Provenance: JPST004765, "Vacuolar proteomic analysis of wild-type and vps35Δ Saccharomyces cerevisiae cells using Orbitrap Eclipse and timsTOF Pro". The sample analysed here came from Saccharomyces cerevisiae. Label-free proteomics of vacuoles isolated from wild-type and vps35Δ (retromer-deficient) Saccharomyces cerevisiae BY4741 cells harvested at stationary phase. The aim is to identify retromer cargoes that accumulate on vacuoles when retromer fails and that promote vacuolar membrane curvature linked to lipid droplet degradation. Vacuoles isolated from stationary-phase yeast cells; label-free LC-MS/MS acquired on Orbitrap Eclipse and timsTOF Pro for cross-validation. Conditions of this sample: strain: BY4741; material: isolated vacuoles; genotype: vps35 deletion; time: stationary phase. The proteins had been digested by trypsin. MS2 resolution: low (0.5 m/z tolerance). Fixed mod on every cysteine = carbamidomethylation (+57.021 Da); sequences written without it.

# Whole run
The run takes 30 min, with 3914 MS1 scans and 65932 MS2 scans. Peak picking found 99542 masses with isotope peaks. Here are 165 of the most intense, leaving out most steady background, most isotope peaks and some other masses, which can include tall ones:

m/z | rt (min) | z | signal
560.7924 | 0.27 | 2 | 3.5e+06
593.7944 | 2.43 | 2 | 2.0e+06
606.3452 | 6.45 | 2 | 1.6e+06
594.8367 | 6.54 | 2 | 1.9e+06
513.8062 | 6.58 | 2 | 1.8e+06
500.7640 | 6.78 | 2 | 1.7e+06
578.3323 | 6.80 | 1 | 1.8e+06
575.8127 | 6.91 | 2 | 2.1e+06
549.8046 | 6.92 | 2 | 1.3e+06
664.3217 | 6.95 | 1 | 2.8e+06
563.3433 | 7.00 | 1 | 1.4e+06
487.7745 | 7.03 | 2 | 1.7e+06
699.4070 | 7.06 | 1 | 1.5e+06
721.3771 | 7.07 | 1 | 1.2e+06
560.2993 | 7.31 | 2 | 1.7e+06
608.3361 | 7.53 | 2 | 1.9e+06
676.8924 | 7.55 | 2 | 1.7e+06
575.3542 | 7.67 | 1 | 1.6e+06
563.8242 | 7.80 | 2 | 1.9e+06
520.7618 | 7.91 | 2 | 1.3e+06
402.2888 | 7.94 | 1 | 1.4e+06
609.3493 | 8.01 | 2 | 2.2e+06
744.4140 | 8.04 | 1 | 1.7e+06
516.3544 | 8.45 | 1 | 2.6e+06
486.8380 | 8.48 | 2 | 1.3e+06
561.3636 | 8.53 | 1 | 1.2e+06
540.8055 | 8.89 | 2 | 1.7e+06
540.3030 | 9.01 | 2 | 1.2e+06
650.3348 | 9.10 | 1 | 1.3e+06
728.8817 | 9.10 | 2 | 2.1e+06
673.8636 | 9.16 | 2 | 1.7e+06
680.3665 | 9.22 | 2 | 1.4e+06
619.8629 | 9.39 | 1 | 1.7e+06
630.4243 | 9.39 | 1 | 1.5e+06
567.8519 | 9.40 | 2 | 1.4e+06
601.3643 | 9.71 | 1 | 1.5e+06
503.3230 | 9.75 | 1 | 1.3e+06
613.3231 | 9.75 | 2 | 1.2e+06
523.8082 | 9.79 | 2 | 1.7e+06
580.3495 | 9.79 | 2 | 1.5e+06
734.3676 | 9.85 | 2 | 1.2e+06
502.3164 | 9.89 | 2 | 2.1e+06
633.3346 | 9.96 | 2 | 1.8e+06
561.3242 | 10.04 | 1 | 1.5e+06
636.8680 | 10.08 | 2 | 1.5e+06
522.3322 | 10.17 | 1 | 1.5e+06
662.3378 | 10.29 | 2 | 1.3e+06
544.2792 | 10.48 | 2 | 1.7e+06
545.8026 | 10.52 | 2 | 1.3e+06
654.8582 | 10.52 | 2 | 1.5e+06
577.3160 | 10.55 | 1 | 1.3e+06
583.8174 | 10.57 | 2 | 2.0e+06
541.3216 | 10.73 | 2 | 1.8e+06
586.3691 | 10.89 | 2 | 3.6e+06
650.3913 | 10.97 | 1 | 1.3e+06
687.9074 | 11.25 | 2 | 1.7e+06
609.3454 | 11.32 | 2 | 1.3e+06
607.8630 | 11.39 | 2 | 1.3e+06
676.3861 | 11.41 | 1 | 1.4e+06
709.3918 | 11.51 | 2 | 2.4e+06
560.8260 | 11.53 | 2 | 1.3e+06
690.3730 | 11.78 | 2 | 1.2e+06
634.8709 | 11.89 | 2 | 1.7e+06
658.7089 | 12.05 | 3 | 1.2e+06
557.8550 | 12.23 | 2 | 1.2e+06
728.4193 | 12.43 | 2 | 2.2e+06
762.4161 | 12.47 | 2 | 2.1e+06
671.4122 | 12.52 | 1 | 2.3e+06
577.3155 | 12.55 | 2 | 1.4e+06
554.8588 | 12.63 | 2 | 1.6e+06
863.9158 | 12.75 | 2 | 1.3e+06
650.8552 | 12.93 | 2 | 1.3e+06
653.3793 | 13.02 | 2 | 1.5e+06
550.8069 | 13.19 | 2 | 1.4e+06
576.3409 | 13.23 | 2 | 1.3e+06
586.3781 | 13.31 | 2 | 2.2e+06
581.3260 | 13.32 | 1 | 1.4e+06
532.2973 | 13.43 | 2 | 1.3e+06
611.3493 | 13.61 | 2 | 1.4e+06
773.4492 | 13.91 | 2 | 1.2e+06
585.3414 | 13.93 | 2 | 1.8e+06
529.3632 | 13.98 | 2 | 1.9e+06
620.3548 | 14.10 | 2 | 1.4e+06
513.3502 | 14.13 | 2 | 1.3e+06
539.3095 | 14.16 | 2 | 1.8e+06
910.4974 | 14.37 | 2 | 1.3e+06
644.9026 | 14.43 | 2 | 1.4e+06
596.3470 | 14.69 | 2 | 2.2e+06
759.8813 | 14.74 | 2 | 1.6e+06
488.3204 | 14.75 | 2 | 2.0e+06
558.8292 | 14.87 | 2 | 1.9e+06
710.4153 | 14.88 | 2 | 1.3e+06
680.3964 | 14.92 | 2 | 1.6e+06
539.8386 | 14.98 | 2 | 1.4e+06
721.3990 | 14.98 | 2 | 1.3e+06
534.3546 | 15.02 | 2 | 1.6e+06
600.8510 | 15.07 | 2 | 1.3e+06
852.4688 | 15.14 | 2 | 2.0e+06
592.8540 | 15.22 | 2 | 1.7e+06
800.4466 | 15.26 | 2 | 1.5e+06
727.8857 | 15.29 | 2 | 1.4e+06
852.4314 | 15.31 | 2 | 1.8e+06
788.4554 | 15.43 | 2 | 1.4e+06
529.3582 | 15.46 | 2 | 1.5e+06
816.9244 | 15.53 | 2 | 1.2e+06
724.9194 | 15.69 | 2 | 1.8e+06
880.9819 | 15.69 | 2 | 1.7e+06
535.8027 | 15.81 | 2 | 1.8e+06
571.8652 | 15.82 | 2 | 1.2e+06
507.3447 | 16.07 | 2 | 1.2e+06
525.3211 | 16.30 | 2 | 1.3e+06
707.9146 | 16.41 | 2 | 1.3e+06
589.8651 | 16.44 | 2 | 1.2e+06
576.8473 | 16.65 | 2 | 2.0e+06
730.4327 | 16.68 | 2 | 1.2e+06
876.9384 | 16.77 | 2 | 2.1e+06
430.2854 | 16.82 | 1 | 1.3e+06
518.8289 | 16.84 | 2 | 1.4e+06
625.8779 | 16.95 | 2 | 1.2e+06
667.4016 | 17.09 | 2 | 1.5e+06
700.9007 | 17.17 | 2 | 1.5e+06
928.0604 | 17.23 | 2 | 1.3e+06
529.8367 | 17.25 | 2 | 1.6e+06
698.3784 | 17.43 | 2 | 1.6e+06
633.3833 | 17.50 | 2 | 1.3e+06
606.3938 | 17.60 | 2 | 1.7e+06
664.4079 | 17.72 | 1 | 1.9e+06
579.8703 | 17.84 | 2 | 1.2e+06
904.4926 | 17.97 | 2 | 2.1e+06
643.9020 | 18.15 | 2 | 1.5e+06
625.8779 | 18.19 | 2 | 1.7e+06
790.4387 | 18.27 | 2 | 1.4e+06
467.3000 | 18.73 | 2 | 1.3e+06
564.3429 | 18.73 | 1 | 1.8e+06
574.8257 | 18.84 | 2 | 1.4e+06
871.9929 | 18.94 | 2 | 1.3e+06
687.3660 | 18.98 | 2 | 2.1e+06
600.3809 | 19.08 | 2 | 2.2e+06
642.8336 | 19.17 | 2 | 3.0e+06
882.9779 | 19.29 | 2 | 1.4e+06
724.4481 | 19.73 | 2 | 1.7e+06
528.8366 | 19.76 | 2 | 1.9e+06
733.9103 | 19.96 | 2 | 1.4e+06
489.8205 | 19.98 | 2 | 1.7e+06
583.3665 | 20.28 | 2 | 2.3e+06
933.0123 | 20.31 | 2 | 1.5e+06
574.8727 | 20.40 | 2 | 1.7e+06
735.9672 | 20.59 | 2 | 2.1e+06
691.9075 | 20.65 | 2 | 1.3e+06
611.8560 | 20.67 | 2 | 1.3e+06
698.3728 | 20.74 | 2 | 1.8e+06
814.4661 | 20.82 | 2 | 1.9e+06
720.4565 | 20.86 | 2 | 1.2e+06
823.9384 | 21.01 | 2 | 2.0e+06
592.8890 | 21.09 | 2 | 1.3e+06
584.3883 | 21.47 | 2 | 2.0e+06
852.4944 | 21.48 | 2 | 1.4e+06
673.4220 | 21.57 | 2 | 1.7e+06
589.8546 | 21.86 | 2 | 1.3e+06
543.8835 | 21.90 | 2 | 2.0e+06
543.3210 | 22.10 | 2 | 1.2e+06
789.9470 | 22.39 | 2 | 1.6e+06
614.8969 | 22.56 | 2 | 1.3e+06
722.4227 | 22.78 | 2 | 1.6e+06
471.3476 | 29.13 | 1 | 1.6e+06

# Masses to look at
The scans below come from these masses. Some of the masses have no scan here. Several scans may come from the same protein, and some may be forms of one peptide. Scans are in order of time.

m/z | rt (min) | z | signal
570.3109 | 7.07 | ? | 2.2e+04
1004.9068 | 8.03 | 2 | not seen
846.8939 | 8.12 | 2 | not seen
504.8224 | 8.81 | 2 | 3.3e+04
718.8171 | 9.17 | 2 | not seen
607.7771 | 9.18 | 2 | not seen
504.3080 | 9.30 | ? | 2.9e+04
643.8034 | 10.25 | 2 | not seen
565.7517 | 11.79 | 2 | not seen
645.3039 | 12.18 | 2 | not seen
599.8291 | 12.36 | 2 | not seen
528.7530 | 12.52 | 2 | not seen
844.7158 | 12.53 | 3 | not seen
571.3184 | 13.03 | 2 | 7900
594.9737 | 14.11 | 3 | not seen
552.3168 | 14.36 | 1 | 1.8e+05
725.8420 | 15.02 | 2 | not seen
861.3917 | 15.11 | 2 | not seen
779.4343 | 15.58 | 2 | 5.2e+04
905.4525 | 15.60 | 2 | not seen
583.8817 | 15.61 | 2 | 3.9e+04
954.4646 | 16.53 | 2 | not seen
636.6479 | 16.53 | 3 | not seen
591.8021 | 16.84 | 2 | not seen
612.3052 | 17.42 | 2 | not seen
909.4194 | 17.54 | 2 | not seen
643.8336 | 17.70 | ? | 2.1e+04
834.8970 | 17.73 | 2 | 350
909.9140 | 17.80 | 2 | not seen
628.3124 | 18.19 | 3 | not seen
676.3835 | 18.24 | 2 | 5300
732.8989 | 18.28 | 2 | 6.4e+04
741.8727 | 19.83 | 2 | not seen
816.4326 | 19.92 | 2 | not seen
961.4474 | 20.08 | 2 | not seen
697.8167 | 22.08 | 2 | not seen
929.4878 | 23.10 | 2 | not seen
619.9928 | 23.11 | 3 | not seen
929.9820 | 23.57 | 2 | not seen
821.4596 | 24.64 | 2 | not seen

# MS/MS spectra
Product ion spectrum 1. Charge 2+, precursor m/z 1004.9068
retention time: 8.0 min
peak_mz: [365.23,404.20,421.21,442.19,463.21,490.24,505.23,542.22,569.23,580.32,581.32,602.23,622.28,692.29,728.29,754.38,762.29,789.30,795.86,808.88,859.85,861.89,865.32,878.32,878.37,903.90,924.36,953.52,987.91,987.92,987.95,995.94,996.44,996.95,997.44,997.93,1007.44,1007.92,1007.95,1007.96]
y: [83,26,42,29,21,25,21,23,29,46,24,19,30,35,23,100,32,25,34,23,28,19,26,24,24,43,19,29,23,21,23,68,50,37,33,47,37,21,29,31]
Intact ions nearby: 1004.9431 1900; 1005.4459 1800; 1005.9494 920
Putative IDs:
1. GFSESNSDSDTQSSNTSMK | long shot, 30%
2. something else | likely, 70%
Protein: Target of rapamycin complex 1 subunit KOG1 (KOG1, P38873), if the peptide is right
Peak identities: 754.38 -> y7, 365.23 -> y3, 995.94 -> prec-H2O(2+), 580.32 -> y5, 421.21 -> b4, 692.29 -> b7-NH3, 622.28 -> b6, 865.32 -> y8-NH3, 490.24 -> b5-H2O

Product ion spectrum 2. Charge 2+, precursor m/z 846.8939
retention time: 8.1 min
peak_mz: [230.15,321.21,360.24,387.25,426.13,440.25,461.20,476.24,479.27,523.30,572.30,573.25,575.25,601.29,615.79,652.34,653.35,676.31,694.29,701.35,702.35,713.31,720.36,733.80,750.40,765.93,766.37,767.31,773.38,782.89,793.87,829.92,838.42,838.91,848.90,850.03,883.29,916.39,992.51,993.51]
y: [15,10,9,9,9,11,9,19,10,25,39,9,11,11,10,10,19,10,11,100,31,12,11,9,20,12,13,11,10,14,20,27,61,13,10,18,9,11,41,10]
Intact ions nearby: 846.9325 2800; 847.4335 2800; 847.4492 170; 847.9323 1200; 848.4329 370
Putative IDs:
1. KQEADEPGSVEYNAR | near certain, 99%
Protein: Target of rapamycin complex 1 subunit KOG1 (KOG1, P38873)
Peak identities: 701.35 -> b6, 838.42 -> y7, 992.51 -> y9, 572.30 -> b5, 702.35 -> b6 13C, 523.30 -> y4, 782.89 -> y14(2+), 440.25 -> b4-NH3, 993.51 -> y9 13C, 652.34 -> y5, 573.25 -> b5 13C, 360.24 -> y3

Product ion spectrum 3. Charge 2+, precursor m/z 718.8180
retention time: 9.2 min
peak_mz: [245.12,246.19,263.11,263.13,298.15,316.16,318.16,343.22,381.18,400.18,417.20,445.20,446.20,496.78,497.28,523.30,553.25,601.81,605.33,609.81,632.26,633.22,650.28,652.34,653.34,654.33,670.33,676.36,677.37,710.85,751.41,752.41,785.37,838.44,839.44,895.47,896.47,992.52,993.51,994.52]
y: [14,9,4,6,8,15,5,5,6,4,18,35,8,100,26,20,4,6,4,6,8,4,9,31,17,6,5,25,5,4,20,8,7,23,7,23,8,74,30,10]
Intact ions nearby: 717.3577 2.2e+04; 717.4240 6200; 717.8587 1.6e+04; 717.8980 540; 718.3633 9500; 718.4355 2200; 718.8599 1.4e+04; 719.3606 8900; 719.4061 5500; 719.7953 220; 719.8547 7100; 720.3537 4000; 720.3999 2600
Against scan 2, this peptide measures about 256.15 Da lighter. Shared peaks include that scan's y4, y5, y7 and y9. Shifted by that mass: scan 2's b5 to 316.16 (b3 here), b6 to 445.20 (b4 here).
Putative IDs:
1. EADEPGSVEYNAR | near certain, 99%
Protein: Target of rapamycin complex 1 subunit KOG1 (KOG1, P38873)
Peak identities: 496.78 -> y9(2+), 992.52 -> y9, 445.20 -> b4, 652.34 -> y5, 993.51 -> y9 13C, 838.44 -> y7, 895.47 -> y8, 523.30 -> y4, 751.41 -> y6, 417.20 -> a4, 653.34 -> y5 13C, 316.16 -> b3, 246.19 -> y2, 752.41 -> y6 13C, 298.15 -> b3-H2O, 446.20 -> b4 13C, 785.37 -> b8, 839.44 -> y7 13C, 609.81 -> y11-H2O(2+), 343.22 -> y3-NH3

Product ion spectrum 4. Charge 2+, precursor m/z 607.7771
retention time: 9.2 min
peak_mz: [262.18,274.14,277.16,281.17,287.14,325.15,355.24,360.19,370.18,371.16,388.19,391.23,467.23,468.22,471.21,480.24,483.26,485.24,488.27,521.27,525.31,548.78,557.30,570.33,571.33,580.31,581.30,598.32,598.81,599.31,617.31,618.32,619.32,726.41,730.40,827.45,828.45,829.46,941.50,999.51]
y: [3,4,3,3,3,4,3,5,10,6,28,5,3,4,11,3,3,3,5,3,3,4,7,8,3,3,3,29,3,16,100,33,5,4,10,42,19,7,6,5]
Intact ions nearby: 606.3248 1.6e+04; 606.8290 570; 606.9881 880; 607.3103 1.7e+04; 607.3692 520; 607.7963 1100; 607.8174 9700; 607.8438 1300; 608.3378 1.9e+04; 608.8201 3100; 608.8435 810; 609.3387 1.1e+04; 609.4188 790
Putative IDs:
1. TN(deam)GNPIPEEDK | very likely, 85%
2. something else | long shot, 15%
Protein: Target of rapamycin complex 1 subunit KOG1 (KOG1, P38873)
Peak identities: 617.31 -> y5, 827.45 -> y7, 618.32 -> y5 13C, 598.32 -> b6, 388.19 -> b4, 828.45 -> y7 13C, 471.21 -> y8(2+), 730.40 -> y6, 370.18 -> b4-H2O, 570.33 -> a6, 557.30 -> y10(2+), 941.50 -> y8, 391.23 -> y3, 360.19 -> a4, 274.14 -> b3, 468.22 -> b5-NH3, 467.23 -> b5-H2O, 598.81 -> prec-H2O(2+), 262.18 -> y2, 485.24 -> b5, 581.30 -> b6-NH3, 580.31 -> b6-H2O

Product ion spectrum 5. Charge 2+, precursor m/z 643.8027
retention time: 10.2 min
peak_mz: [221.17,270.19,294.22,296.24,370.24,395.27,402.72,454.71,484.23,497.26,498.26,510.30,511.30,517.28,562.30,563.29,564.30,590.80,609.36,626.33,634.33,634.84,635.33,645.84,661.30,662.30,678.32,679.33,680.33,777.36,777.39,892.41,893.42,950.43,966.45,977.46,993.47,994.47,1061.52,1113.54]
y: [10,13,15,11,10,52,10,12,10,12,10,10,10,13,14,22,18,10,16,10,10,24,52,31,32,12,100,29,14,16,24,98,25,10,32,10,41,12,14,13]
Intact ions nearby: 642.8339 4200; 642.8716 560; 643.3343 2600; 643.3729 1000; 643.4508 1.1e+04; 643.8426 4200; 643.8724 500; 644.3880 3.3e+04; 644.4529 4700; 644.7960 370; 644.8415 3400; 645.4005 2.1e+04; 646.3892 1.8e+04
Putative IDs:
1. RDYQDVDTFK | near certain, 99%
Protein: Target of rapamycin complex 1 subunit KOG1 (KOG1, P38873)
Peak identities: 678.32 -> b5, 892.41 -> b7, 395.27 -> y3, 993.47 -> b8, 661.30 -> b5-NH3, 679.33 -> b5 13C, 893.42 -> b7 13C, 634.84 -> prec-H2O(2+), 777.39 -> b6, 563.29 -> b4, 609.36 -> y5, 294.22 -> y2, 1113.54 -> y9-NH3, 497.26 -> b8(2+), 662.30 -> b5-NH3 13C, 994.47 -> b8 13C, 296.24 -> y5-H2O(2+), 510.30 -> y4

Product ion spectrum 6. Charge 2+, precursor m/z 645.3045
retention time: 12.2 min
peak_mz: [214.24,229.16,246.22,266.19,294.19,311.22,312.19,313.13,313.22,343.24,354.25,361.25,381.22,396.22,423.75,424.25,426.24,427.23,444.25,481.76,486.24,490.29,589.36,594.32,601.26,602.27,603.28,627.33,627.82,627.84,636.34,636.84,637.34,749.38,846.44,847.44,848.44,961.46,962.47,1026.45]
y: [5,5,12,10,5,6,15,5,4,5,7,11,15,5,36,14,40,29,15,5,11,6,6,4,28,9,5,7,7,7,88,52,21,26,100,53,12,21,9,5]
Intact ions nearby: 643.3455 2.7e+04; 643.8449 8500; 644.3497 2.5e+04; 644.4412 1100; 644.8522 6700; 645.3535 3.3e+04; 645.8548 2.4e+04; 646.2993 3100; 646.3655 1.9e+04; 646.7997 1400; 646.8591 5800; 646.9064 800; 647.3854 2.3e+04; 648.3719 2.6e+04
Putative IDs:
1. QSLDPCVEDVK | near certain, 99%
Protein: Target of rapamycin complex 1 subunit KOG1 (KOG1, P38873)
Peak identities: 846.44 -> y7, 636.34 -> prec-H2O(2+), 847.44 -> y7 13C, 426.24 -> b4-H2O, 423.75 -> y7(2+), 749.38 -> y6, 961.46 -> y8, 444.25 -> b4, 312.19 -> b3-NH3, 246.22 -> y2, 361.25 -> y3, 962.47 -> y8 13C, 589.36 -> y5, 311.22 -> b3-H2O, 490.29 -> y4, 1026.45 -> b9-H2O, 343.24 -> y3-H2O, 229.16 -> y2-NH3

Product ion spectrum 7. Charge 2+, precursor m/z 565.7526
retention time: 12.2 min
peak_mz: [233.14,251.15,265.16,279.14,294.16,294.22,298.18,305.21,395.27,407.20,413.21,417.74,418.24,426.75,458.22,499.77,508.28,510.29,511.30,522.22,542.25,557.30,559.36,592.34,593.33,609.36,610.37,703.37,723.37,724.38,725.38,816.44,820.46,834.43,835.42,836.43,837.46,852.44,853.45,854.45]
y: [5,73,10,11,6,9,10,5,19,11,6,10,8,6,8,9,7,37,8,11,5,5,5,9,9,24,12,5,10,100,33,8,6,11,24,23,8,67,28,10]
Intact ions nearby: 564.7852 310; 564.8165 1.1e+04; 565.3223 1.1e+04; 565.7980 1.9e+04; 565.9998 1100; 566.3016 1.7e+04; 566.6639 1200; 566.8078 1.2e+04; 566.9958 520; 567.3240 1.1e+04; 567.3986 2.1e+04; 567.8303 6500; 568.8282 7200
Compared with scan 5, this peptide measures about 156.10 Da lighter. Recurring here: that scan's y2, y3, y4 and y5. Moved by the same mass: that scan's b4 to 407.20 (b3 here), b5 to 522.22 (b4 here).
Putative IDs:
1. DYQDVDTFK | near certain, 99%
Protein: Target of rapamycin complex 1 subunit KOG1 (KOG1, P38873)
Peak identities: 724.38 -> y6, 251.15 -> a2, 852.44 -> y7, 510.29 -> y4, 725.38 -> y6 13C, 853.45 -> y7 13C, 609.36 -> y5, 835.42 -> y7-NH3, 395.27 -> y3, 610.37 -> y5 13C, 834.43 -> y7-H2O, 279.14 -> b2, 522.22 -> b4, 407.20 -> b3, 417.74 -> y7-H2O(2+), 592.34 -> y5-NH3, 294.22 -> y2, 511.30 -> y4 13C, 508.28 -> y8(2+), 820.46 -> b7-NH3, 426.75 -> y7(2+), 305.21 -> y5(2+)

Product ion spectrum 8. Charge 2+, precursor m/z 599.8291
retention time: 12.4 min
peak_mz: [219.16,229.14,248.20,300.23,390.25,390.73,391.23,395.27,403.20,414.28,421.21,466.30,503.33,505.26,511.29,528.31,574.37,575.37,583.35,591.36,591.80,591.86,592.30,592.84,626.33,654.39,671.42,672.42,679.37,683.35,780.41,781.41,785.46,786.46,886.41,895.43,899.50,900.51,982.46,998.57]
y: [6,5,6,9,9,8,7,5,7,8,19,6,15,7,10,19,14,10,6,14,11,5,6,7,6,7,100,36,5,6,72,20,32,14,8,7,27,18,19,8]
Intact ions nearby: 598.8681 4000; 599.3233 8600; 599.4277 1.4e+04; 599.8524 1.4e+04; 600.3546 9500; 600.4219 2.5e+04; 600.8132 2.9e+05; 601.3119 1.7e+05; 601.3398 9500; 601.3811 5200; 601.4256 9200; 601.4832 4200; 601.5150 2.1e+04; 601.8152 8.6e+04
Putative IDs:
1. SLVNNPALQSR | near certain, 99%
Protein: Target of rapamycin complex 1 subunit KOG1 (KOG1, P38873)
Peak identities: 671.42 -> y6, 672.42 -> y6 13C, 785.46 -> y7, 899.50 -> y8, 528.31 -> b5, 900.51 -> y8 13C, 503.33 -> y4, 574.37 -> y5, 786.46 -> y7 13C, 591.80 -> prec-NH3(2+), 511.29 -> b5-NH3, 390.25 -> y3, 300.23 -> b3, 414.28 -> b4, 998.57 -> y9, 654.39 -> y6-NH3, 679.37 -> b7-NH3

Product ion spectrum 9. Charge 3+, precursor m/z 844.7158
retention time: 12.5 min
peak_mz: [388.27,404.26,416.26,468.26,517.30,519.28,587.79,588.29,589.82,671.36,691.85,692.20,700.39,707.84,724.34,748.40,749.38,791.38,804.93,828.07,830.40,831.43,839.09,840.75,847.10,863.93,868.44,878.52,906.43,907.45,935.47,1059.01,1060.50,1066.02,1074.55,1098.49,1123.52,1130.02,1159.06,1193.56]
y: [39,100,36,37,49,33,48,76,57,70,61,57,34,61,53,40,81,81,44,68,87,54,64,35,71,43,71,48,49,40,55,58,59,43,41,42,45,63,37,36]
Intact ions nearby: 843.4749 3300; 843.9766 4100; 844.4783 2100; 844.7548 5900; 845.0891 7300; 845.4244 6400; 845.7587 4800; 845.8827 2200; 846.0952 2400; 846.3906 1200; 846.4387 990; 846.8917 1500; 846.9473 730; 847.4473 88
Putative IDs:
1. TSNLGHNNLPFYHSNDTTDEQK | very likely, 90%
Protein: Target of rapamycin complex 1 subunit KOG1 (KOG1, P38873)
Peak identities: 404.26 -> y3, 791.38 -> y13(2+), 1059.01 -> y18(2+), 724.34 -> b7, 906.43 -> b16(2+), 748.40 -> b13(2+), 416.26 -> b4, 1193.56 -> b21(2+), 519.28 -> y4

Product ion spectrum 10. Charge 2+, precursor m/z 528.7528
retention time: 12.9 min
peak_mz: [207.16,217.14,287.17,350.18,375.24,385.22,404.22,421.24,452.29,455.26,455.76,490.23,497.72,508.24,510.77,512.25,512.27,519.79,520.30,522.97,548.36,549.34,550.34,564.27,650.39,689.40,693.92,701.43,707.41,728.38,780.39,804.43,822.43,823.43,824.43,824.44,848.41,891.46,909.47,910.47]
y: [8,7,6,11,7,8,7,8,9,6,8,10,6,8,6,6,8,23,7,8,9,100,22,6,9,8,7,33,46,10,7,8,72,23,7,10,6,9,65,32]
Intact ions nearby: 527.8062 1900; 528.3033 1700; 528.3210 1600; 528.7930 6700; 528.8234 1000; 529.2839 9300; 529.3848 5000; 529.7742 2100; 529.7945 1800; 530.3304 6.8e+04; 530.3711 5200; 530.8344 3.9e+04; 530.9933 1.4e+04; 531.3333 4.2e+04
Putative IDs:
1. FSN(deam)GTPFGTK | near certain, 99%
Protein: Target of rapamycin complex 1 subunit KOG1 (KOG1, P38873)
Peak identities: 549.34 -> y5, 822.43 -> y8, 909.47 -> y9, 707.41 -> y7, 519.79 -> prec-H2O(2+), 823.43 -> y8 13C, 550.34 -> y5 13C, 350.18 -> b3, 490.23 -> b5-H2O, 891.46 -> y9-H2O, 452.29 -> y4, 650.39 -> y6, 508.24 -> b5, 207.16 -> a2, 804.43 -> y8-H2O, 689.40 -> y7-H2O, 217.14 -> b2-H2O, 455.26 -> y9(2+), 287.17 -> y3-H2O

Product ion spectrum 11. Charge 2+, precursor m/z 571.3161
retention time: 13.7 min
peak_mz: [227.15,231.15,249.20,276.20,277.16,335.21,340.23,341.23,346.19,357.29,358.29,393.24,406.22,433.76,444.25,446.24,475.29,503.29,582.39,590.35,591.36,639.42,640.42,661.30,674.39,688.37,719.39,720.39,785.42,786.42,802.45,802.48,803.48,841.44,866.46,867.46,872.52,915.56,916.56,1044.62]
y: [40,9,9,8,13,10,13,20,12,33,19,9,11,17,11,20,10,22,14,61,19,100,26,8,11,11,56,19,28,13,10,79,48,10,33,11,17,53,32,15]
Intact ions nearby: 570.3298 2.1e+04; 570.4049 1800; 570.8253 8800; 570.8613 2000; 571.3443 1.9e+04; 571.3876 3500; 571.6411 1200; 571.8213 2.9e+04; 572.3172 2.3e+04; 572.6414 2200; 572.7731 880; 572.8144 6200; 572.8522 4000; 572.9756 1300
Putative IDs:
1. PEIYGPQPLK | near certain, 99%
Protein: Target of rapamycin complex 1 subunit KOG1 (KOG1, P38873)
Peak identities: 639.42 -> y6, 802.48 -> y7, 915.56 -> y8, 803.48 -> y7 13C, 227.15 -> b2, 357.29 -> y3, 916.56 -> y8 13C, 785.42 -> b7, 640.42 -> y6 13C, 503.29 -> b4, 1044.62 -> y9, 582.39 -> y5, 786.42 -> b7 13C, 340.23 -> b3, 475.29 -> a4

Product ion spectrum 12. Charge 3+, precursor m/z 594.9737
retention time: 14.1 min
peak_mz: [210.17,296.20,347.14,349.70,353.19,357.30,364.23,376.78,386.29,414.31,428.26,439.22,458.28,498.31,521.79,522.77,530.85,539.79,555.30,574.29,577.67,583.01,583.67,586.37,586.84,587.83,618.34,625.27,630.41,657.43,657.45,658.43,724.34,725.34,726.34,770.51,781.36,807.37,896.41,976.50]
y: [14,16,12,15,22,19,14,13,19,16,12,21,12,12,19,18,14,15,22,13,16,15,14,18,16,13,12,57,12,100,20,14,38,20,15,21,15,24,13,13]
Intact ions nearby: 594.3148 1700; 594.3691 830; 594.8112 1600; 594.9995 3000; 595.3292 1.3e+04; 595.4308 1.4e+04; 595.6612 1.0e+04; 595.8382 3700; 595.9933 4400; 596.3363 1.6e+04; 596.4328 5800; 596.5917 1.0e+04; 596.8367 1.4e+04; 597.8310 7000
Putative IDs:
1. NSHNN(deam)GVTSTLAATGIPK | toss-up, 60%
2. N(deam)SHNNGVTSTLAATGIPK | long shot, 10%
3. NSHN(deam)NGVTSTLAATGIPK | long shot, 10%
4. something else | long shot, 20%
Protein: Target of rapamycin complex 1 subunit KOG1 (KOG1, P38873), if the peptide is right
Peak identities, taking the likeliest candidate: 657.43 -> y7, 625.27 -> b6, 724.34 -> b7, 807.37 -> b8-H2O, 770.51 -> y8, 725.34 -> b7 13C, 357.30 -> y3, 586.37 -> y6, 414.31 -> y4, 498.31 -> y5-NH3 or b10-H2O(2+)

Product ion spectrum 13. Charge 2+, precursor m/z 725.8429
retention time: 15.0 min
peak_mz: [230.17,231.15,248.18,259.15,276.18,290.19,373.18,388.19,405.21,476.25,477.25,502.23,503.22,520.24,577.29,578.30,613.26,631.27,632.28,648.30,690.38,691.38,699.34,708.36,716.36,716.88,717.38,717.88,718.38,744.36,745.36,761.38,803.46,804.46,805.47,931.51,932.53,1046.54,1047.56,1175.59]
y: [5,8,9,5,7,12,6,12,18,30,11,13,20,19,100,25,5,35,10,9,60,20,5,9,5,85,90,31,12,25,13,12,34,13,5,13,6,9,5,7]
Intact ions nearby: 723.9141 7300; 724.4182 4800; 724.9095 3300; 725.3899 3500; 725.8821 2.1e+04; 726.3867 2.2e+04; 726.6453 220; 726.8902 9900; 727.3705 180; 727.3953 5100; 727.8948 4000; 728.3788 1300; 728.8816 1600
Putative IDs:
1. QFEDQLITADDR | near certain, 99%
Protein: Target of rapamycin complex 1 subunit KOG1 (KOG1, P38873)
Peak identities: 577.29 -> y5, 716.88 -> prec-H2O(2+), 690.38 -> y6, 631.27 -> b5-NH3, 803.46 -> y7, 476.25 -> y4, 578.30 -> y5 13C, 744.36 -> b6-NH3, 503.22 -> b4-NH3, 691.38 -> y6 13C, 520.24 -> b4, 405.21 -> y3 or b3, 804.46 -> y7 13C, 745.36 -> b6-NH3 13C, 931.51 -> y8, 502.23 -> b4-H2O, 761.38 -> b6, 290.19 -> y2, 388.19 -> b3-NH3 or y3-NH3, 477.25 -> y4 13C, 632.28 -> b5-NH3 13C, 1046.54 -> y9 or b9, 648.30 -> b5, 248.18 -> a2, 1175.59 -> y10, 276.18 -> b2, 932.53 -> y8 13C, 259.15 -> b2-NH3

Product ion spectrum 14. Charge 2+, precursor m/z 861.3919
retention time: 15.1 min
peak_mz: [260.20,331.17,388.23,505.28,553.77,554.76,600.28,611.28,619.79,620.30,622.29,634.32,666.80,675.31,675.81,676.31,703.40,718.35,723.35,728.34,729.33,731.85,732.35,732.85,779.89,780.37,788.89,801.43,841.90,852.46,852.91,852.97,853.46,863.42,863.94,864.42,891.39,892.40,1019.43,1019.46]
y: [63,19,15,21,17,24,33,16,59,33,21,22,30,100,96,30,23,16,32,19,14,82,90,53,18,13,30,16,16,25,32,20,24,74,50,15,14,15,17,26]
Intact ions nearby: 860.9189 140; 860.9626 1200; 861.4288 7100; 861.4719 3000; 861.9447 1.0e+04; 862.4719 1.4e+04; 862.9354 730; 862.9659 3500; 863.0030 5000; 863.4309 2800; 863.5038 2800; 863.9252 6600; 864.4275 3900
Putative IDs:
1. HGFEEQYQSDQLLQ | near certain, 99%
Protein: Target of rapamycin complex 1 subunit KOG1 (KOG1, P38873)
Peak identities: 675.31 -> b11(2+), 731.85 -> b12(2+), 260.20 -> y2, 600.28 -> b5, 1019.46 -> b8, 852.46 -> prec-H2O(2+), 703.40 -> y6, 728.34 -> b6, 553.77 -> b9(2+), 611.28 -> b10(2+), 891.39 -> b7

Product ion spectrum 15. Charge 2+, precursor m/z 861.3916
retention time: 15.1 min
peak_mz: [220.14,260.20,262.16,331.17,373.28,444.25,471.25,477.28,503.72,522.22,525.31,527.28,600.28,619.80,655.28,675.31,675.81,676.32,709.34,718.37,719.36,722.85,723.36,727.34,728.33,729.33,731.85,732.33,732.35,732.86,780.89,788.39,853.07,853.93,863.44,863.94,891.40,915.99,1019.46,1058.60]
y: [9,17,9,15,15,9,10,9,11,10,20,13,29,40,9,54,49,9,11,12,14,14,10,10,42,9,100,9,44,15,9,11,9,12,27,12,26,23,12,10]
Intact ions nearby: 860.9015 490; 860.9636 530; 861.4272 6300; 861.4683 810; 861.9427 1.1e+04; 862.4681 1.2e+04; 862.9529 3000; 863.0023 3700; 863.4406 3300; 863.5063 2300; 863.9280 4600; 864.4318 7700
The same precursor as scan 14 and at about the same time. The peaks in common include that scan's b5, b6, b7, b8, b11(2+), b12(2+) and y2.
Putative IDs:
1. HGFEEQYQSDQLLQ | near certain, 99%
Protein: Target of rapamycin complex 1 subunit KOG1 (KOG1, P38873)
Peak identities: 731.85 -> b12(2+), 675.31 -> b11(2+), 728.33 -> b6, 600.28 -> b5, 863.44 -> a7, 891.40 -> b7, 260.20 -> y2, 373.28 -> y3, 1019.46 -> b8, 788.39 -> b13(2+), 471.25 -> b4, 729.33 -> b6 13C

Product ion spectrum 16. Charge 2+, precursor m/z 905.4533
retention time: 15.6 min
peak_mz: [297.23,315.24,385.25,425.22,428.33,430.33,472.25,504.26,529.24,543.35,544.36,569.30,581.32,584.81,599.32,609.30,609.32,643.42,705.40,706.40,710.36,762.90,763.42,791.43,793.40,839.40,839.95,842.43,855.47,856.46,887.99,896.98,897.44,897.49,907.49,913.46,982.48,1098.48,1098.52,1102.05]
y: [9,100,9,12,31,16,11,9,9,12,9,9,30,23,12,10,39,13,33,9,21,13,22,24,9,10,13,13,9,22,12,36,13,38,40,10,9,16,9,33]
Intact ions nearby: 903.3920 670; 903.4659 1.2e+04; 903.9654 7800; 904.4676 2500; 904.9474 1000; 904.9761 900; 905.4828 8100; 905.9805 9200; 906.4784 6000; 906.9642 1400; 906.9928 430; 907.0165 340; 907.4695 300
Putative IDs:
1. VWDAHTETVEVDIPAK | near certain, 99%
Protein: Target of rapamycin complex 1 subunit KOG1 (KOG1, P38873)
Peak identities: 315.24 -> y3, 609.32 -> b5, 705.40 -> y13(2+), 428.33 -> y4, 581.32 -> a5, 584.81 -> b10(2+), 710.36 -> b6, 762.90 -> y14(2+), 543.35 -> y5, 472.25 -> b4, 839.40 -> b7, 297.23 -> y3-H2O

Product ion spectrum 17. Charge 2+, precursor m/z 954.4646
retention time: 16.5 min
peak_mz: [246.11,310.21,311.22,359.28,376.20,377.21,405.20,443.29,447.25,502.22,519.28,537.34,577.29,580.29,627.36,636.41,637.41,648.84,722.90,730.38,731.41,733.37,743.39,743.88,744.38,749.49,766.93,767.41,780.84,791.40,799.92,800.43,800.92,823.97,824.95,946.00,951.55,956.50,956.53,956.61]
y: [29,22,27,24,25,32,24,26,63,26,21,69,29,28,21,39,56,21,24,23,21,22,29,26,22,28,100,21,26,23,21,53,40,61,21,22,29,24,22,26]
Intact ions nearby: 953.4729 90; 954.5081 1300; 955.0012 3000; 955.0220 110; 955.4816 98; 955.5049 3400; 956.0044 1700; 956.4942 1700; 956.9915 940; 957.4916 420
Putative IDs:
1. MMIAATNSHDSIVNIYK | very likely, 90%
Protein: Target of rapamycin complex 1 subunit KOG1 (KOG1, P38873)
Peak identities: 766.93 -> y14(2+), 537.34 -> y4, 447.25 -> b4, 636.41 -> y5, 951.55 -> y8, 743.39 -> b14(2+), 749.49 -> y6, 376.20 -> b3, 405.20 -> y3-H2O, 733.37 -> b7, 310.21 -> y2, 519.28 -> y4-H2O, 799.92 -> b15(2+)

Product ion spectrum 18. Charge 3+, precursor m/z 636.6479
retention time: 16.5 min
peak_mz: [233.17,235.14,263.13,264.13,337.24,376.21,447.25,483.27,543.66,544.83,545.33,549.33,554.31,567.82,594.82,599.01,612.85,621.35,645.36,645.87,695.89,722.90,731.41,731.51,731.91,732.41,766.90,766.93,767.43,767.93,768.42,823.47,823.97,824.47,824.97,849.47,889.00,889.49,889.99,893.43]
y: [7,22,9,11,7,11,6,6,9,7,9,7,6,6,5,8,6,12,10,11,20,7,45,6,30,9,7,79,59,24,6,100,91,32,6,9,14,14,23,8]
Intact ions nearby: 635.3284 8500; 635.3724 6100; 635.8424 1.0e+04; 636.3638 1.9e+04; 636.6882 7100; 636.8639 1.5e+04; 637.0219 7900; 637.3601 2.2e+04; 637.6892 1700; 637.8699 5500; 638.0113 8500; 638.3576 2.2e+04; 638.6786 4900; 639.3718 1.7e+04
Same neutral mass as scan 17, at another charge and at about the same time. Shared peaks include that scan's b3, b4 and y14(2+).
Putative IDs:
1. MMIAATNSHDSIVNIYK | very likely, 90%
Protein: Target of rapamycin complex 1 subunit KOG1 (KOG1, P38873)
Peak identities: 823.47 -> y15(2+), 766.93 -> y14(2+), 731.41 -> y13(2+) or y6-H2O, 235.14 -> a2, 695.89 -> y12(2+), 889.00 -> y16(2+), 376.21 -> b3, 645.36 -> y11(2+), 263.13 -> b2, 447.25 -> b4

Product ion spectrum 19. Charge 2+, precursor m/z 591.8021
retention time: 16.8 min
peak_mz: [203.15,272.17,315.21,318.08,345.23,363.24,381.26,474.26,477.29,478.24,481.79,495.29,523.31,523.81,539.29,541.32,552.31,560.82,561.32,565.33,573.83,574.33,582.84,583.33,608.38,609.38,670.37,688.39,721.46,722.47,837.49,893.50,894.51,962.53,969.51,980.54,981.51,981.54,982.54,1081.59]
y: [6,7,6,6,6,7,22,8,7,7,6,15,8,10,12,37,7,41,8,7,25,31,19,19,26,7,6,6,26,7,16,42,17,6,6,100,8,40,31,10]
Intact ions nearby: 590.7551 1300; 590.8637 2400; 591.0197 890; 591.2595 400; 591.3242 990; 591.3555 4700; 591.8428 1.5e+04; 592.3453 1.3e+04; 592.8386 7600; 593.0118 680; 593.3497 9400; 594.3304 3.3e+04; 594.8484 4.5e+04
Putative IDs:
1. TTSGDLLNSFK | near certain, 99%
Protein: Target of rapamycin complex 1 subunit KOG1 (KOG1, P38873)
Peak identities: 980.54 -> y9, 893.50 -> y8, 541.32 -> y10(2+), 608.38 -> y5, 721.46 -> y6, 381.26 -> y3, 582.84 -> prec-H2O(2+), 894.51 -> y8 13C, 495.29 -> y4, 1081.59 -> y10, 981.51 -> y9 13C, 363.24 -> y3-H2O, 609.38 -> y5 13C, 722.47 -> y6 13C, 477.29 -> y4-H2O, 272.17 -> b3-H2O, 688.39 -> b7, 962.53 -> y9-H2O, 670.37 -> b7-H2O, 203.15 -> b2, 481.79 -> y9-H2O(2+)

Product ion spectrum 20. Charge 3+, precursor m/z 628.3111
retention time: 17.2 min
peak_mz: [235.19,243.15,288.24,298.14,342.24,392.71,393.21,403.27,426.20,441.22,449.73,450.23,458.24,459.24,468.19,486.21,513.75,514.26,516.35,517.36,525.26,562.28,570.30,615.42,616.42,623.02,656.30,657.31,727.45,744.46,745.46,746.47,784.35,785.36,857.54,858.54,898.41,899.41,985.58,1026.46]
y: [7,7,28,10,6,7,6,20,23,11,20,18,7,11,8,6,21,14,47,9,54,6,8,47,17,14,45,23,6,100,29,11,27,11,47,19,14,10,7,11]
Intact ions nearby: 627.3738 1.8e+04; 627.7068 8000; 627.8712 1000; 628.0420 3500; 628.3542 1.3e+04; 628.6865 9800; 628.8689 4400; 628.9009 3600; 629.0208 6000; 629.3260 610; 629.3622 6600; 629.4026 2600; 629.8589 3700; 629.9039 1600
Putative IDs:
1. HCQVMQNQLEVIDLR | near certain, 99%
Protein: Target of rapamycin complex 1 subunit KOG1 (KOG1, P38873)
Peak identities: 744.46 -> y6, 525.26 -> b4, 857.54 -> y7, 516.35 -> y4, 615.42 -> y5, 656.30 -> b5, 745.46 -> y6 13C, 288.24 -> y2, 784.35 -> b6, 657.31 -> b5 13C, 426.20 -> b3, 513.75 -> b8(2+), 449.73 -> b7(2+), 403.27 -> y3, 858.54 -> y7 13C, 616.42 -> y5 13C, 898.41 -> b7, 1026.46 -> b8, 785.36 -> b6 13C, 298.14 -> b2, 899.41 -> b7 13C, 517.36 -> y4 13C, 570.30 -> b9(2+), 392.71 -> b6(2+), 985.58 -> y8, 727.45 -> y6-NH3

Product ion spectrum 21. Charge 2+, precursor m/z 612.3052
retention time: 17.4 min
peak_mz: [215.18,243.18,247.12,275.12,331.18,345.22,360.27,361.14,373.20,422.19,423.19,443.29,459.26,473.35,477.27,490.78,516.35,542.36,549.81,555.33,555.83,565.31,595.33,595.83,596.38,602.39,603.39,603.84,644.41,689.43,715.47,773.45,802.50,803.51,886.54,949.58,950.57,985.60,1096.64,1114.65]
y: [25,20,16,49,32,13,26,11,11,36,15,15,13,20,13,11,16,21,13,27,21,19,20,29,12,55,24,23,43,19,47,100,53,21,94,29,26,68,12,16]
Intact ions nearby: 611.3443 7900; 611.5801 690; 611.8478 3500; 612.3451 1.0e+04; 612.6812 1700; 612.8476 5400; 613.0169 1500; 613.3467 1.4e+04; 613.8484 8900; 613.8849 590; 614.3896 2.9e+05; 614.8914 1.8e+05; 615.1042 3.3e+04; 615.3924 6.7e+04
Putative IDs:
1. NCFSLELVNK | near certain, 99%
Protein: Target of rapamycin complex 1 subunit KOG1 (KOG1, P38873)
Peak identities: 602.39 -> y5, 802.50 -> y7, 275.12 -> b2, 715.47 -> y6, 422.19 -> b3, 949.58 -> y8, 555.33 -> y9(2+), 360.27 -> y3, 803.51 -> y7 13C, 243.18 -> y2-H2O, 473.35 -> y4, 247.12 -> a2

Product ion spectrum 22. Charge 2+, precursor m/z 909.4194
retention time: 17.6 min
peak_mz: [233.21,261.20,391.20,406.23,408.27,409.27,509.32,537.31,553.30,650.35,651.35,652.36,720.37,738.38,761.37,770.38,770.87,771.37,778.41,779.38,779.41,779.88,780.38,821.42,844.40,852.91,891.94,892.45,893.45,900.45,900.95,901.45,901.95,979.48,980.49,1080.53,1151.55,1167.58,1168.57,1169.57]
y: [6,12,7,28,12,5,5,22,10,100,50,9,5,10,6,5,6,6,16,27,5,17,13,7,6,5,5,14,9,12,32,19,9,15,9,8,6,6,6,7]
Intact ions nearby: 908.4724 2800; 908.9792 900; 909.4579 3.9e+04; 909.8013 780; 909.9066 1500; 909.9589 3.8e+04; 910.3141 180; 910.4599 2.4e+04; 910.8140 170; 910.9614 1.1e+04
Putative IDs:
1. IFFENSTSNQPFGDSK | near certain, 99%
Protein: Target of rapamycin complex 1 subunit KOG1 (KOG1, P38873)
Peak identities: 650.35 -> y6, 406.23 -> y4, 779.38 -> y14(2+), 537.31 -> b4, 778.41 -> y7, 979.48 -> y9, 892.45 -> y8, 261.20 -> b2, 900.45 -> prec-H2O(2+), 408.27 -> b3, 553.30 -> y5, 738.38 -> b6, 893.45 -> y8 13C, 980.49 -> y9 13C, 1080.53 -> y10, 821.42 -> b7-H2O, 391.20 -> b3-NH3, 1168.57 -> b10, 233.21 -> a2, 761.37 -> y7-NH3, 1167.58 -> y11, 1151.55 -> b10-NH3, 720.37 -> b6-H2O, 770.38 -> y14-H2O(2+), 852.91 -> y15(2+), 509.32 -> a4

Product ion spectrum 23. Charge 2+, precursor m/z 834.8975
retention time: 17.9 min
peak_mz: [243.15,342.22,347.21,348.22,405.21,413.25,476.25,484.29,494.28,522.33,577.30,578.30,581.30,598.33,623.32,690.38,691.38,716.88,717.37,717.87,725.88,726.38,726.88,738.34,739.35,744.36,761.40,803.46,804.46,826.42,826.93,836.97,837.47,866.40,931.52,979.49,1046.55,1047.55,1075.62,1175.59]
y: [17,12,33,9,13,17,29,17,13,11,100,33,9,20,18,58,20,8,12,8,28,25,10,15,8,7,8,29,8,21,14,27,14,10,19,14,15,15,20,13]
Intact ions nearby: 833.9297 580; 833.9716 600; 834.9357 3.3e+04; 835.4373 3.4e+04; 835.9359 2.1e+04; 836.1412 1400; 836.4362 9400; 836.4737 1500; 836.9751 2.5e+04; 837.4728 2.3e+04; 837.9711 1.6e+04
Against scan 13, this peptide measures about 218.11 Da heavier. Shared peaks include scan 13's y5, y6, y7, y8 and y10. Shifted by that mass: scan 13's b2 to 494.28 (b4 here), b4 to 738.34 (b6 here), b5 to 866.40 (b7 here), b6 to 979.49 (b8 here).
Putative IDs:
1. FAQFEDQLITADDR | near certain, 99%
Protein: Target of rapamycin complex 1 subunit KOG1 (KOG1, P38873)
Peak identities: 577.30 -> y5, 690.38 -> y6, 578.30 -> y5 13C, 347.21 -> b3, 476.25 -> y4 or b4-H2O, 803.46 -> y7, 725.88 -> y12(2+), 691.38 -> y6 13C, 1075.62 -> b9-NH3, 931.52 -> y8, 623.32 -> b5, 738.34 -> b6, 1046.55 -> y9, 979.49 -> b8, 405.21 -> y3, 1175.59 -> y10, 494.28 -> b4, 866.40 -> b7, 804.46 -> y7 13C, 761.40 -> y13(2+), 739.35 -> b6 13C

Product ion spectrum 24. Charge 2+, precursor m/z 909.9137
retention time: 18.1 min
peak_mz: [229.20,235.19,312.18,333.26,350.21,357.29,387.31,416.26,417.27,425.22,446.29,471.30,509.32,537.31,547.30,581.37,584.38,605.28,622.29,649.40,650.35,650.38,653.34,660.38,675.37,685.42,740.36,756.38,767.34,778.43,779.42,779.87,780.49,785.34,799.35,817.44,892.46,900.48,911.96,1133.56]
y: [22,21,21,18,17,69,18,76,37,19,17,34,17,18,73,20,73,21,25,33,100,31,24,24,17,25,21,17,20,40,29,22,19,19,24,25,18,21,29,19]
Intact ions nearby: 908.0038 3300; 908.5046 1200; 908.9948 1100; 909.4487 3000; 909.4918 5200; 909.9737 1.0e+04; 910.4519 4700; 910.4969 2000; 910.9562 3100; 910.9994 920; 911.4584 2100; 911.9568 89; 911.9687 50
Putative IDs:
1. IFFEN(deam)STSNQPFGDSK | long shot, 25%
2. something else | likely, 75%
Protein: Target of rapamycin complex 1 subunit KOG1 (KOG1, P38873), if the peptide is right
Peak identities: 650.35 -> y6, 584.38 -> y11(2+), 778.43 -> y7, 779.87 -> y14(2+), 537.31 -> b4, 892.46 -> y8, 509.32 -> a4

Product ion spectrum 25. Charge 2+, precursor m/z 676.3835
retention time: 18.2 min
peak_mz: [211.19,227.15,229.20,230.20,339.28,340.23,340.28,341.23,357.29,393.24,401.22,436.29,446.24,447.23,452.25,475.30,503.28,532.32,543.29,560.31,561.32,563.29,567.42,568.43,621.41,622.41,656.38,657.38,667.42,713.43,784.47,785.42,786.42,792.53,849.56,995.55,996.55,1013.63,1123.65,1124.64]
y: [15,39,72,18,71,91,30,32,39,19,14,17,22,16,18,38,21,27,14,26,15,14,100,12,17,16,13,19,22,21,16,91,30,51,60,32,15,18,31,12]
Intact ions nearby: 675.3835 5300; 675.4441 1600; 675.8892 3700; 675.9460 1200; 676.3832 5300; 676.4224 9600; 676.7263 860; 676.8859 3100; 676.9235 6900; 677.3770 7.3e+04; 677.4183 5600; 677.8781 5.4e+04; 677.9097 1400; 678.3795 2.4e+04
Against scan 11, the neutral mass is about 210.13 Da heavier. Recurring here: scan 11's b2, b3, b4 and b7. Shifted by that mass: that scan's y3 to 567.42 (y5 here), y5 to 792.53 (y7 here), y6 to 849.56 (y8 here).
Putative IDs:
1. PEIYGPQPLKPL | near certain, 99%
Protein: Target of rapamycin complex 1 subunit KOG1 (KOG1, P38873)
Peak identities: 567.42 -> y5, 785.42 -> b7, 340.23 -> b3, 229.20 -> y2, 339.28 -> y3-H2O, 849.56 -> y8, 792.53 -> y7, 357.29 -> y3, 227.15 -> b2, 475.30 -> a4, 995.55 -> b9, 1123.65 -> b10, 786.42 -> b7 13C, 532.32 -> a5, 560.31 -> b5, 667.42 -> prec-H2O(2+), 503.28 -> b4, 657.38 -> b6, 211.19 -> y2-H2O, 996.55 -> b9 13C, 543.29 -> b5-NH3, 563.29 -> y10(2+), 568.43 -> y5 13C, 1124.64 -> b10 13C

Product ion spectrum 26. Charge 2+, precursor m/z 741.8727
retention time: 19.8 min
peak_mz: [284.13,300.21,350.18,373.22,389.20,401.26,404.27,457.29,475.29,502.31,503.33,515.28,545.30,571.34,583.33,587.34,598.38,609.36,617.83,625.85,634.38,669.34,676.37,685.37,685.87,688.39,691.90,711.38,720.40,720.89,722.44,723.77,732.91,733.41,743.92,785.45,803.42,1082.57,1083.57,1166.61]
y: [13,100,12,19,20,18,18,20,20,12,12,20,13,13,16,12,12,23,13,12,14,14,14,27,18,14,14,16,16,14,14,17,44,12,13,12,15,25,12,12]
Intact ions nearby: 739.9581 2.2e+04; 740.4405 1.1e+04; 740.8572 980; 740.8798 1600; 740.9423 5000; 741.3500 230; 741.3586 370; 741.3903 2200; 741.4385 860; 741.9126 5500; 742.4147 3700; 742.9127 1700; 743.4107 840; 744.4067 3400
Putative IDs:
1. IWTTSGDLLN(deam)SFK | very likely, 90%
Protein: Target of rapamycin complex 1 subunit KOG1 (KOG1, P38873)
Peak identities: 300.21 -> b2, 732.91 -> prec-H2O(2+), 685.37 -> y12(2+), 1082.57 -> y10, 609.36 -> y5, 373.22 -> a3, 401.26 -> b3, 722.44 -> y6, 571.34 -> b5-H2O, 1083.57 -> y10 13C, 502.31 -> b4, 1166.61 -> y11-NH3

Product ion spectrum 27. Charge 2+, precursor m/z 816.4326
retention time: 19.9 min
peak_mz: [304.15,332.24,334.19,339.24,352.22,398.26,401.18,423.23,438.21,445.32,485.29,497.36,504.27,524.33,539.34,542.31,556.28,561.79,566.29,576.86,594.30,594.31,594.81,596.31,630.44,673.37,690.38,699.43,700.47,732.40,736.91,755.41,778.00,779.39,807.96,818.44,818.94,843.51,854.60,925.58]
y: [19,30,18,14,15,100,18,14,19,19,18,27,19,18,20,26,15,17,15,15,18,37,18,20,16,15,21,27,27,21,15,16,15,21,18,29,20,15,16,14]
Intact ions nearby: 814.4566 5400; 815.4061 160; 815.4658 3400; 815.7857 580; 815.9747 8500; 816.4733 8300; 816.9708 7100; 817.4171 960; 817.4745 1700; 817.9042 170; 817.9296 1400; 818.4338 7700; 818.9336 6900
Putative IDs:
1. HFISGFQDAEVILR | very likely, 90%
Protein: Target of rapamycin complex 1 subunit KOG1 (KOG1, P38873)
Peak identities: 398.26 -> b3, 700.47 -> y6, 542.31 -> b5, 485.29 -> b4, 401.18 -> y3, 524.33 -> b5-H2O, 925.58 -> y8-H2O

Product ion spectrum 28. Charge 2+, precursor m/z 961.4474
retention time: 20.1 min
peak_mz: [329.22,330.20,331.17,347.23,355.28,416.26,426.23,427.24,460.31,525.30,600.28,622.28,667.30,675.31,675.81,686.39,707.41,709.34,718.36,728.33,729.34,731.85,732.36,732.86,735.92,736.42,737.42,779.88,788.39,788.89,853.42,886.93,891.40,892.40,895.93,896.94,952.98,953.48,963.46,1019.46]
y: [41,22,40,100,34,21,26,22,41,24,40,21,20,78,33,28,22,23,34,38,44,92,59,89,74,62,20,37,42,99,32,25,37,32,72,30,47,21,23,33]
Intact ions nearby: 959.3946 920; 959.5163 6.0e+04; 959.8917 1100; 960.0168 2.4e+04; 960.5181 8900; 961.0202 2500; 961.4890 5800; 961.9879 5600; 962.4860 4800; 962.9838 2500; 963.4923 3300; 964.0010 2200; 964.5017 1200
Compared with scan 14, the neutral mass is about 200.11 Da heavier. Recurring here: that scan's b5, b6, b7 and b8. Moved by the same mass: that scan's y2 to 460.31 (y4 here).
Putative IDs:
1. HGFEEQYQSDQLLQSL | near certain, 99%
Protein: Target of rapamycin complex 1 subunit KOG1 (KOG1, P38873)
Peak identities: 347.23 -> y3, 460.31 -> y4, 600.28 -> b5, 728.33 -> b6, 891.40 -> b7, 1019.46 -> b8

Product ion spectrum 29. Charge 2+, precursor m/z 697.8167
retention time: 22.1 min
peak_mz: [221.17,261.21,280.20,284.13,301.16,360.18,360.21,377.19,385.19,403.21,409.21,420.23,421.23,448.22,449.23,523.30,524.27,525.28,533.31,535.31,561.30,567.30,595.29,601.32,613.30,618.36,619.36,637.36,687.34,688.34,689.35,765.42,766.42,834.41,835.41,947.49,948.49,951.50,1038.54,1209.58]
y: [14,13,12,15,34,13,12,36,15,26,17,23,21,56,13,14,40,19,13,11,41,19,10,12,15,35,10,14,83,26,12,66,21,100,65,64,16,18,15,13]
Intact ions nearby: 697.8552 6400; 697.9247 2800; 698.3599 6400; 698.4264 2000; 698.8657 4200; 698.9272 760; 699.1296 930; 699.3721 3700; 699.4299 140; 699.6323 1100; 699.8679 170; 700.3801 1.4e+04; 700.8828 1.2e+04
Putative IDs:
1. ANDFIFYFDDK | near certain, 99%
Protein: Target of rapamycin complex 1 subunit KOG1 (KOG1, P38873)
Peak identities: 834.41 -> y6, 687.34 -> y5, 835.41 -> y6 13C, 947.49 -> y7, 448.22 -> b4, 561.30 -> b5, 524.27 -> y4, 377.19 -> y3, 301.16 -> b3, 688.34 -> y5 13C, 420.23 -> a4, 525.28 -> y4 13C, 948.49 -> y7 13C, 284.13 -> b3-NH3, 449.23 -> b4 13C, 1209.58 -> y9, 533.31 -> a5, 360.18 -> y3-NH3

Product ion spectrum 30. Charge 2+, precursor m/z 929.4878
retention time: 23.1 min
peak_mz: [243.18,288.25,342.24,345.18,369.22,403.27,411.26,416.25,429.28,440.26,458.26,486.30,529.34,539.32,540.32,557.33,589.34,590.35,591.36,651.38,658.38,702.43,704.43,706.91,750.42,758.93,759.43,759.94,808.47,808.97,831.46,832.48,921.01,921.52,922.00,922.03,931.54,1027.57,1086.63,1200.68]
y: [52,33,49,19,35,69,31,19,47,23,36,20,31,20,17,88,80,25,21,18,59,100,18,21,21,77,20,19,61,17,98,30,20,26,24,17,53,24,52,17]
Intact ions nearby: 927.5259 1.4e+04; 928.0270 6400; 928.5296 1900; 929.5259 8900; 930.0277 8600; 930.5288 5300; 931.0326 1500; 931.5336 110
Putative IDs:
1. ELVSGATNGVVELWDIR | near certain, 99%
Protein: Target of rapamycin complex 1 subunit KOG1 (KOG1, P38873)
Peak identities: 702.43 -> y5, 831.46 -> y6, 557.33 -> b6, 589.34 -> y4, 758.93 -> y14(2+), 403.27 -> y3, 808.47 -> y15(2+), 658.38 -> b7, 1086.63 -> y9, 243.18 -> b2, 342.24 -> b3, 429.28 -> b4, 458.26 -> a5, 288.25 -> y2, 529.34 -> a6, 411.26 -> b4-H2O, 832.48 -> y6 13C, 590.35 -> y4 13C, 1027.57 -> b11, 486.30 -> b5, 539.32 -> b6-H2O, 651.38 -> y11(2+), 1200.68 -> y10

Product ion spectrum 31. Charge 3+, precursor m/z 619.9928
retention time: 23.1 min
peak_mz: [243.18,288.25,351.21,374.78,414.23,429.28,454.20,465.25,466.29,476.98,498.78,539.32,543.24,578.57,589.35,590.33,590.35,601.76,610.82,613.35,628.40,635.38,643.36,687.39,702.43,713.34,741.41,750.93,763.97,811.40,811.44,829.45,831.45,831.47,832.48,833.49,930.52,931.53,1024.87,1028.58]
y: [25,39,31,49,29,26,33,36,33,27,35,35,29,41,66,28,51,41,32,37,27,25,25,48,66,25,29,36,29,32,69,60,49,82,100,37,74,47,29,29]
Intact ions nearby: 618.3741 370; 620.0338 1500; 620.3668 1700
Same neutral mass as scan 30, in a different charge state and at about the same time. The peaks in common include that scan's b2, b4, y2, y4, y5 and y6.
Putative IDs:
1. ELVSGATNGVVELWDIR | near certain, 99%
Protein: Target of rapamycin complex 1 subunit KOG1 (KOG1, P38873)
Peak identities: 831.47 -> y6, 930.52 -> y7, 702.43 -> y5, 589.35 -> y4, 829.45 -> b9, 931.53 -> y7 13C, 288.25 -> y2, 539.32 -> b6-H2O, 590.33 -> y4 13C, 429.28 -> b4, 243.18 -> b2, 635.38 -> b13(2+)

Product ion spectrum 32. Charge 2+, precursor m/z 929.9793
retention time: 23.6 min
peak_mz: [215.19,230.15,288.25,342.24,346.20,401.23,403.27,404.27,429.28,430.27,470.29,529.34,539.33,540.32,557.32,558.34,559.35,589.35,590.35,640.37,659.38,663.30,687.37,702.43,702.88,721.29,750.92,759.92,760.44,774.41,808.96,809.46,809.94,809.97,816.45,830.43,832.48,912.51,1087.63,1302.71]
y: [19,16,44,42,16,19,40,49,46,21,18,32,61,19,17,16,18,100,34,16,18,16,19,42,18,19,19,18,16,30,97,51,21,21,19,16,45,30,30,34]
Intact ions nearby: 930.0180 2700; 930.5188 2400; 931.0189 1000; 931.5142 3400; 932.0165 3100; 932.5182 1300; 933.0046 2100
Putative IDs: not identified

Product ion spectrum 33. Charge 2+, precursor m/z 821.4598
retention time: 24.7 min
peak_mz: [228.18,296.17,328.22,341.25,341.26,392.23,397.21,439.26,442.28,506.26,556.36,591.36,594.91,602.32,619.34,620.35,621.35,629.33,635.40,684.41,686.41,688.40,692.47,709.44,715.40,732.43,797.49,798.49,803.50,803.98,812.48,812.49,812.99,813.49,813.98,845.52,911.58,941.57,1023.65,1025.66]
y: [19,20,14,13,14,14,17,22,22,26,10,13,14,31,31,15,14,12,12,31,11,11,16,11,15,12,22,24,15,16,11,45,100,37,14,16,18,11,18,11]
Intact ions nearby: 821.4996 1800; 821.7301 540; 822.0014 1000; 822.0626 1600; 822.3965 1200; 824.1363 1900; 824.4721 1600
Putative IDs:
1. QVIDYILLELSAHK | near certain, 99%
Protein: Target of rapamycin complex 1 subunit KOG1 (KOG1, P38873)
Peak identities: 812.49 -> prec-H2O(2+), 602.32 -> b5-NH3, 619.34 -> b5, 684.41 -> y6, 442.28 -> y4, 439.26 -> b4-NH3, 797.49 -> y7, 228.18 -> b2, 1023.65 -> y9, 845.52 -> b7, 620.35 -> b5 13C, 715.40 -> b6-NH3, 341.26 -> b3, 591.36 -> a5, 732.43 -> b6, 941.57 -> b8-NH3

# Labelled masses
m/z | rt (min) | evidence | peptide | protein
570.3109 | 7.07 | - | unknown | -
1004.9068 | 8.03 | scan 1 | GFSESNSDSDTQSSNTSMK (only a guess) | KOG1, if the peptide is right
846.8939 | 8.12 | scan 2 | KQEADEPGSVEYNAR | KOG1
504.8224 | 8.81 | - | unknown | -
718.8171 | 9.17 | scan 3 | EADEPGSVEYNAR | KOG1
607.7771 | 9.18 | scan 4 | TN(deam)GNPIPEEDK | KOG1
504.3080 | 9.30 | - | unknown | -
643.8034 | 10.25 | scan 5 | RDYQDVDTFK | KOG1
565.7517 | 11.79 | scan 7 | DYQDVDTFK | KOG1
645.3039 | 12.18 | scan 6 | QSLDPCVEDVK | KOG1
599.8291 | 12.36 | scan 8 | SLVNNPALQSR | KOG1
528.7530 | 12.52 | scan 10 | FSN(deam)GTPFGTK | KOG1
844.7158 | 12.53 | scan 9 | TSNLGHNNLPFYHSNDTTDEQK | KOG1
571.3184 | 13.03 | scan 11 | PEIYGPQPLK | KOG1
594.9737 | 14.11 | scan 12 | NSHNN(deam)GVTSTLAATGIPK (uncertain) | KOG1, if the peptide is right
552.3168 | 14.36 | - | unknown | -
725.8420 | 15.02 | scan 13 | QFEDQLITADDR | KOG1
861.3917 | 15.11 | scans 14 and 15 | HGFEEQYQSDQLLQ | KOG1
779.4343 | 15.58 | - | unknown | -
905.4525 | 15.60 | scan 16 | VWDAHTETVEVDIPAK | KOG1
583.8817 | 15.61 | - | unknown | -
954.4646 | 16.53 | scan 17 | MMIAATNSHDSIVNIYK | KOG1
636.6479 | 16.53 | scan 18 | MMIAATNSHDSIVNIYK | KOG1
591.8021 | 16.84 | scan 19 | TTSGDLLNSFK | KOG1
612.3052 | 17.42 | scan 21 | NCFSLELVNK | KOG1
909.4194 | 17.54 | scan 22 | IFFENSTSNQPFGDSK | KOG1
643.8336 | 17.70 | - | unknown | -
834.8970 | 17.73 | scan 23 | FAQFEDQLITADDR | KOG1
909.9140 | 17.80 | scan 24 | IFFEN(deam)STSNQPFGDSK (only a guess) | KOG1, if the peptide is right
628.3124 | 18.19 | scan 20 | HCQVMQNQLEVIDLR | KOG1
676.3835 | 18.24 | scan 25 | PEIYGPQPLKPL | KOG1
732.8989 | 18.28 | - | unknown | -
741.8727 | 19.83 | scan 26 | IWTTSGDLLN(deam)SFK | KOG1
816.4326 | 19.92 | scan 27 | HFISGFQDAEVILR | KOG1
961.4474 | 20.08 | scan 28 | HGFEEQYQSDQLLQSL | KOG1
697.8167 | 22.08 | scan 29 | ANDFIFYFDDK | KOG1
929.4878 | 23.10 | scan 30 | ELVSGATNGVVELWDIR | KOG1
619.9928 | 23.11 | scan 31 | ELVSGATNGVVELWDIR | KOG1
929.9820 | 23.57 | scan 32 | unknown | -
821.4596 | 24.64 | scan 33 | QVIDYILLELSAHK | KOG1

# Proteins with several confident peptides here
- Scans 2, 3, 4, 5, 6, 7, 8, 9, 10, 11, 13, 14, 15, 16, 17, 18, 19, 20, 21, 22, 23, 25, 26, 27, 28, 29, 30, 31 and 33: 26 peptides of Target of rapamycin complex 1 subunit KOG1 (KOG1, P38873). These scans cover residues 2-13, 19-45, 49-59, 147-157, 313-328, 494-504, 692-713, 733-742, 807-820, 870-884, 988-1001, 1159-1173, 1217-1230, 1247-1256, 1284-1293, 1335-1350, 1417-1433, 1480-1492 and 1532-1548 of its 1557 residues. Scans 1, 12 and 24 may belong here too.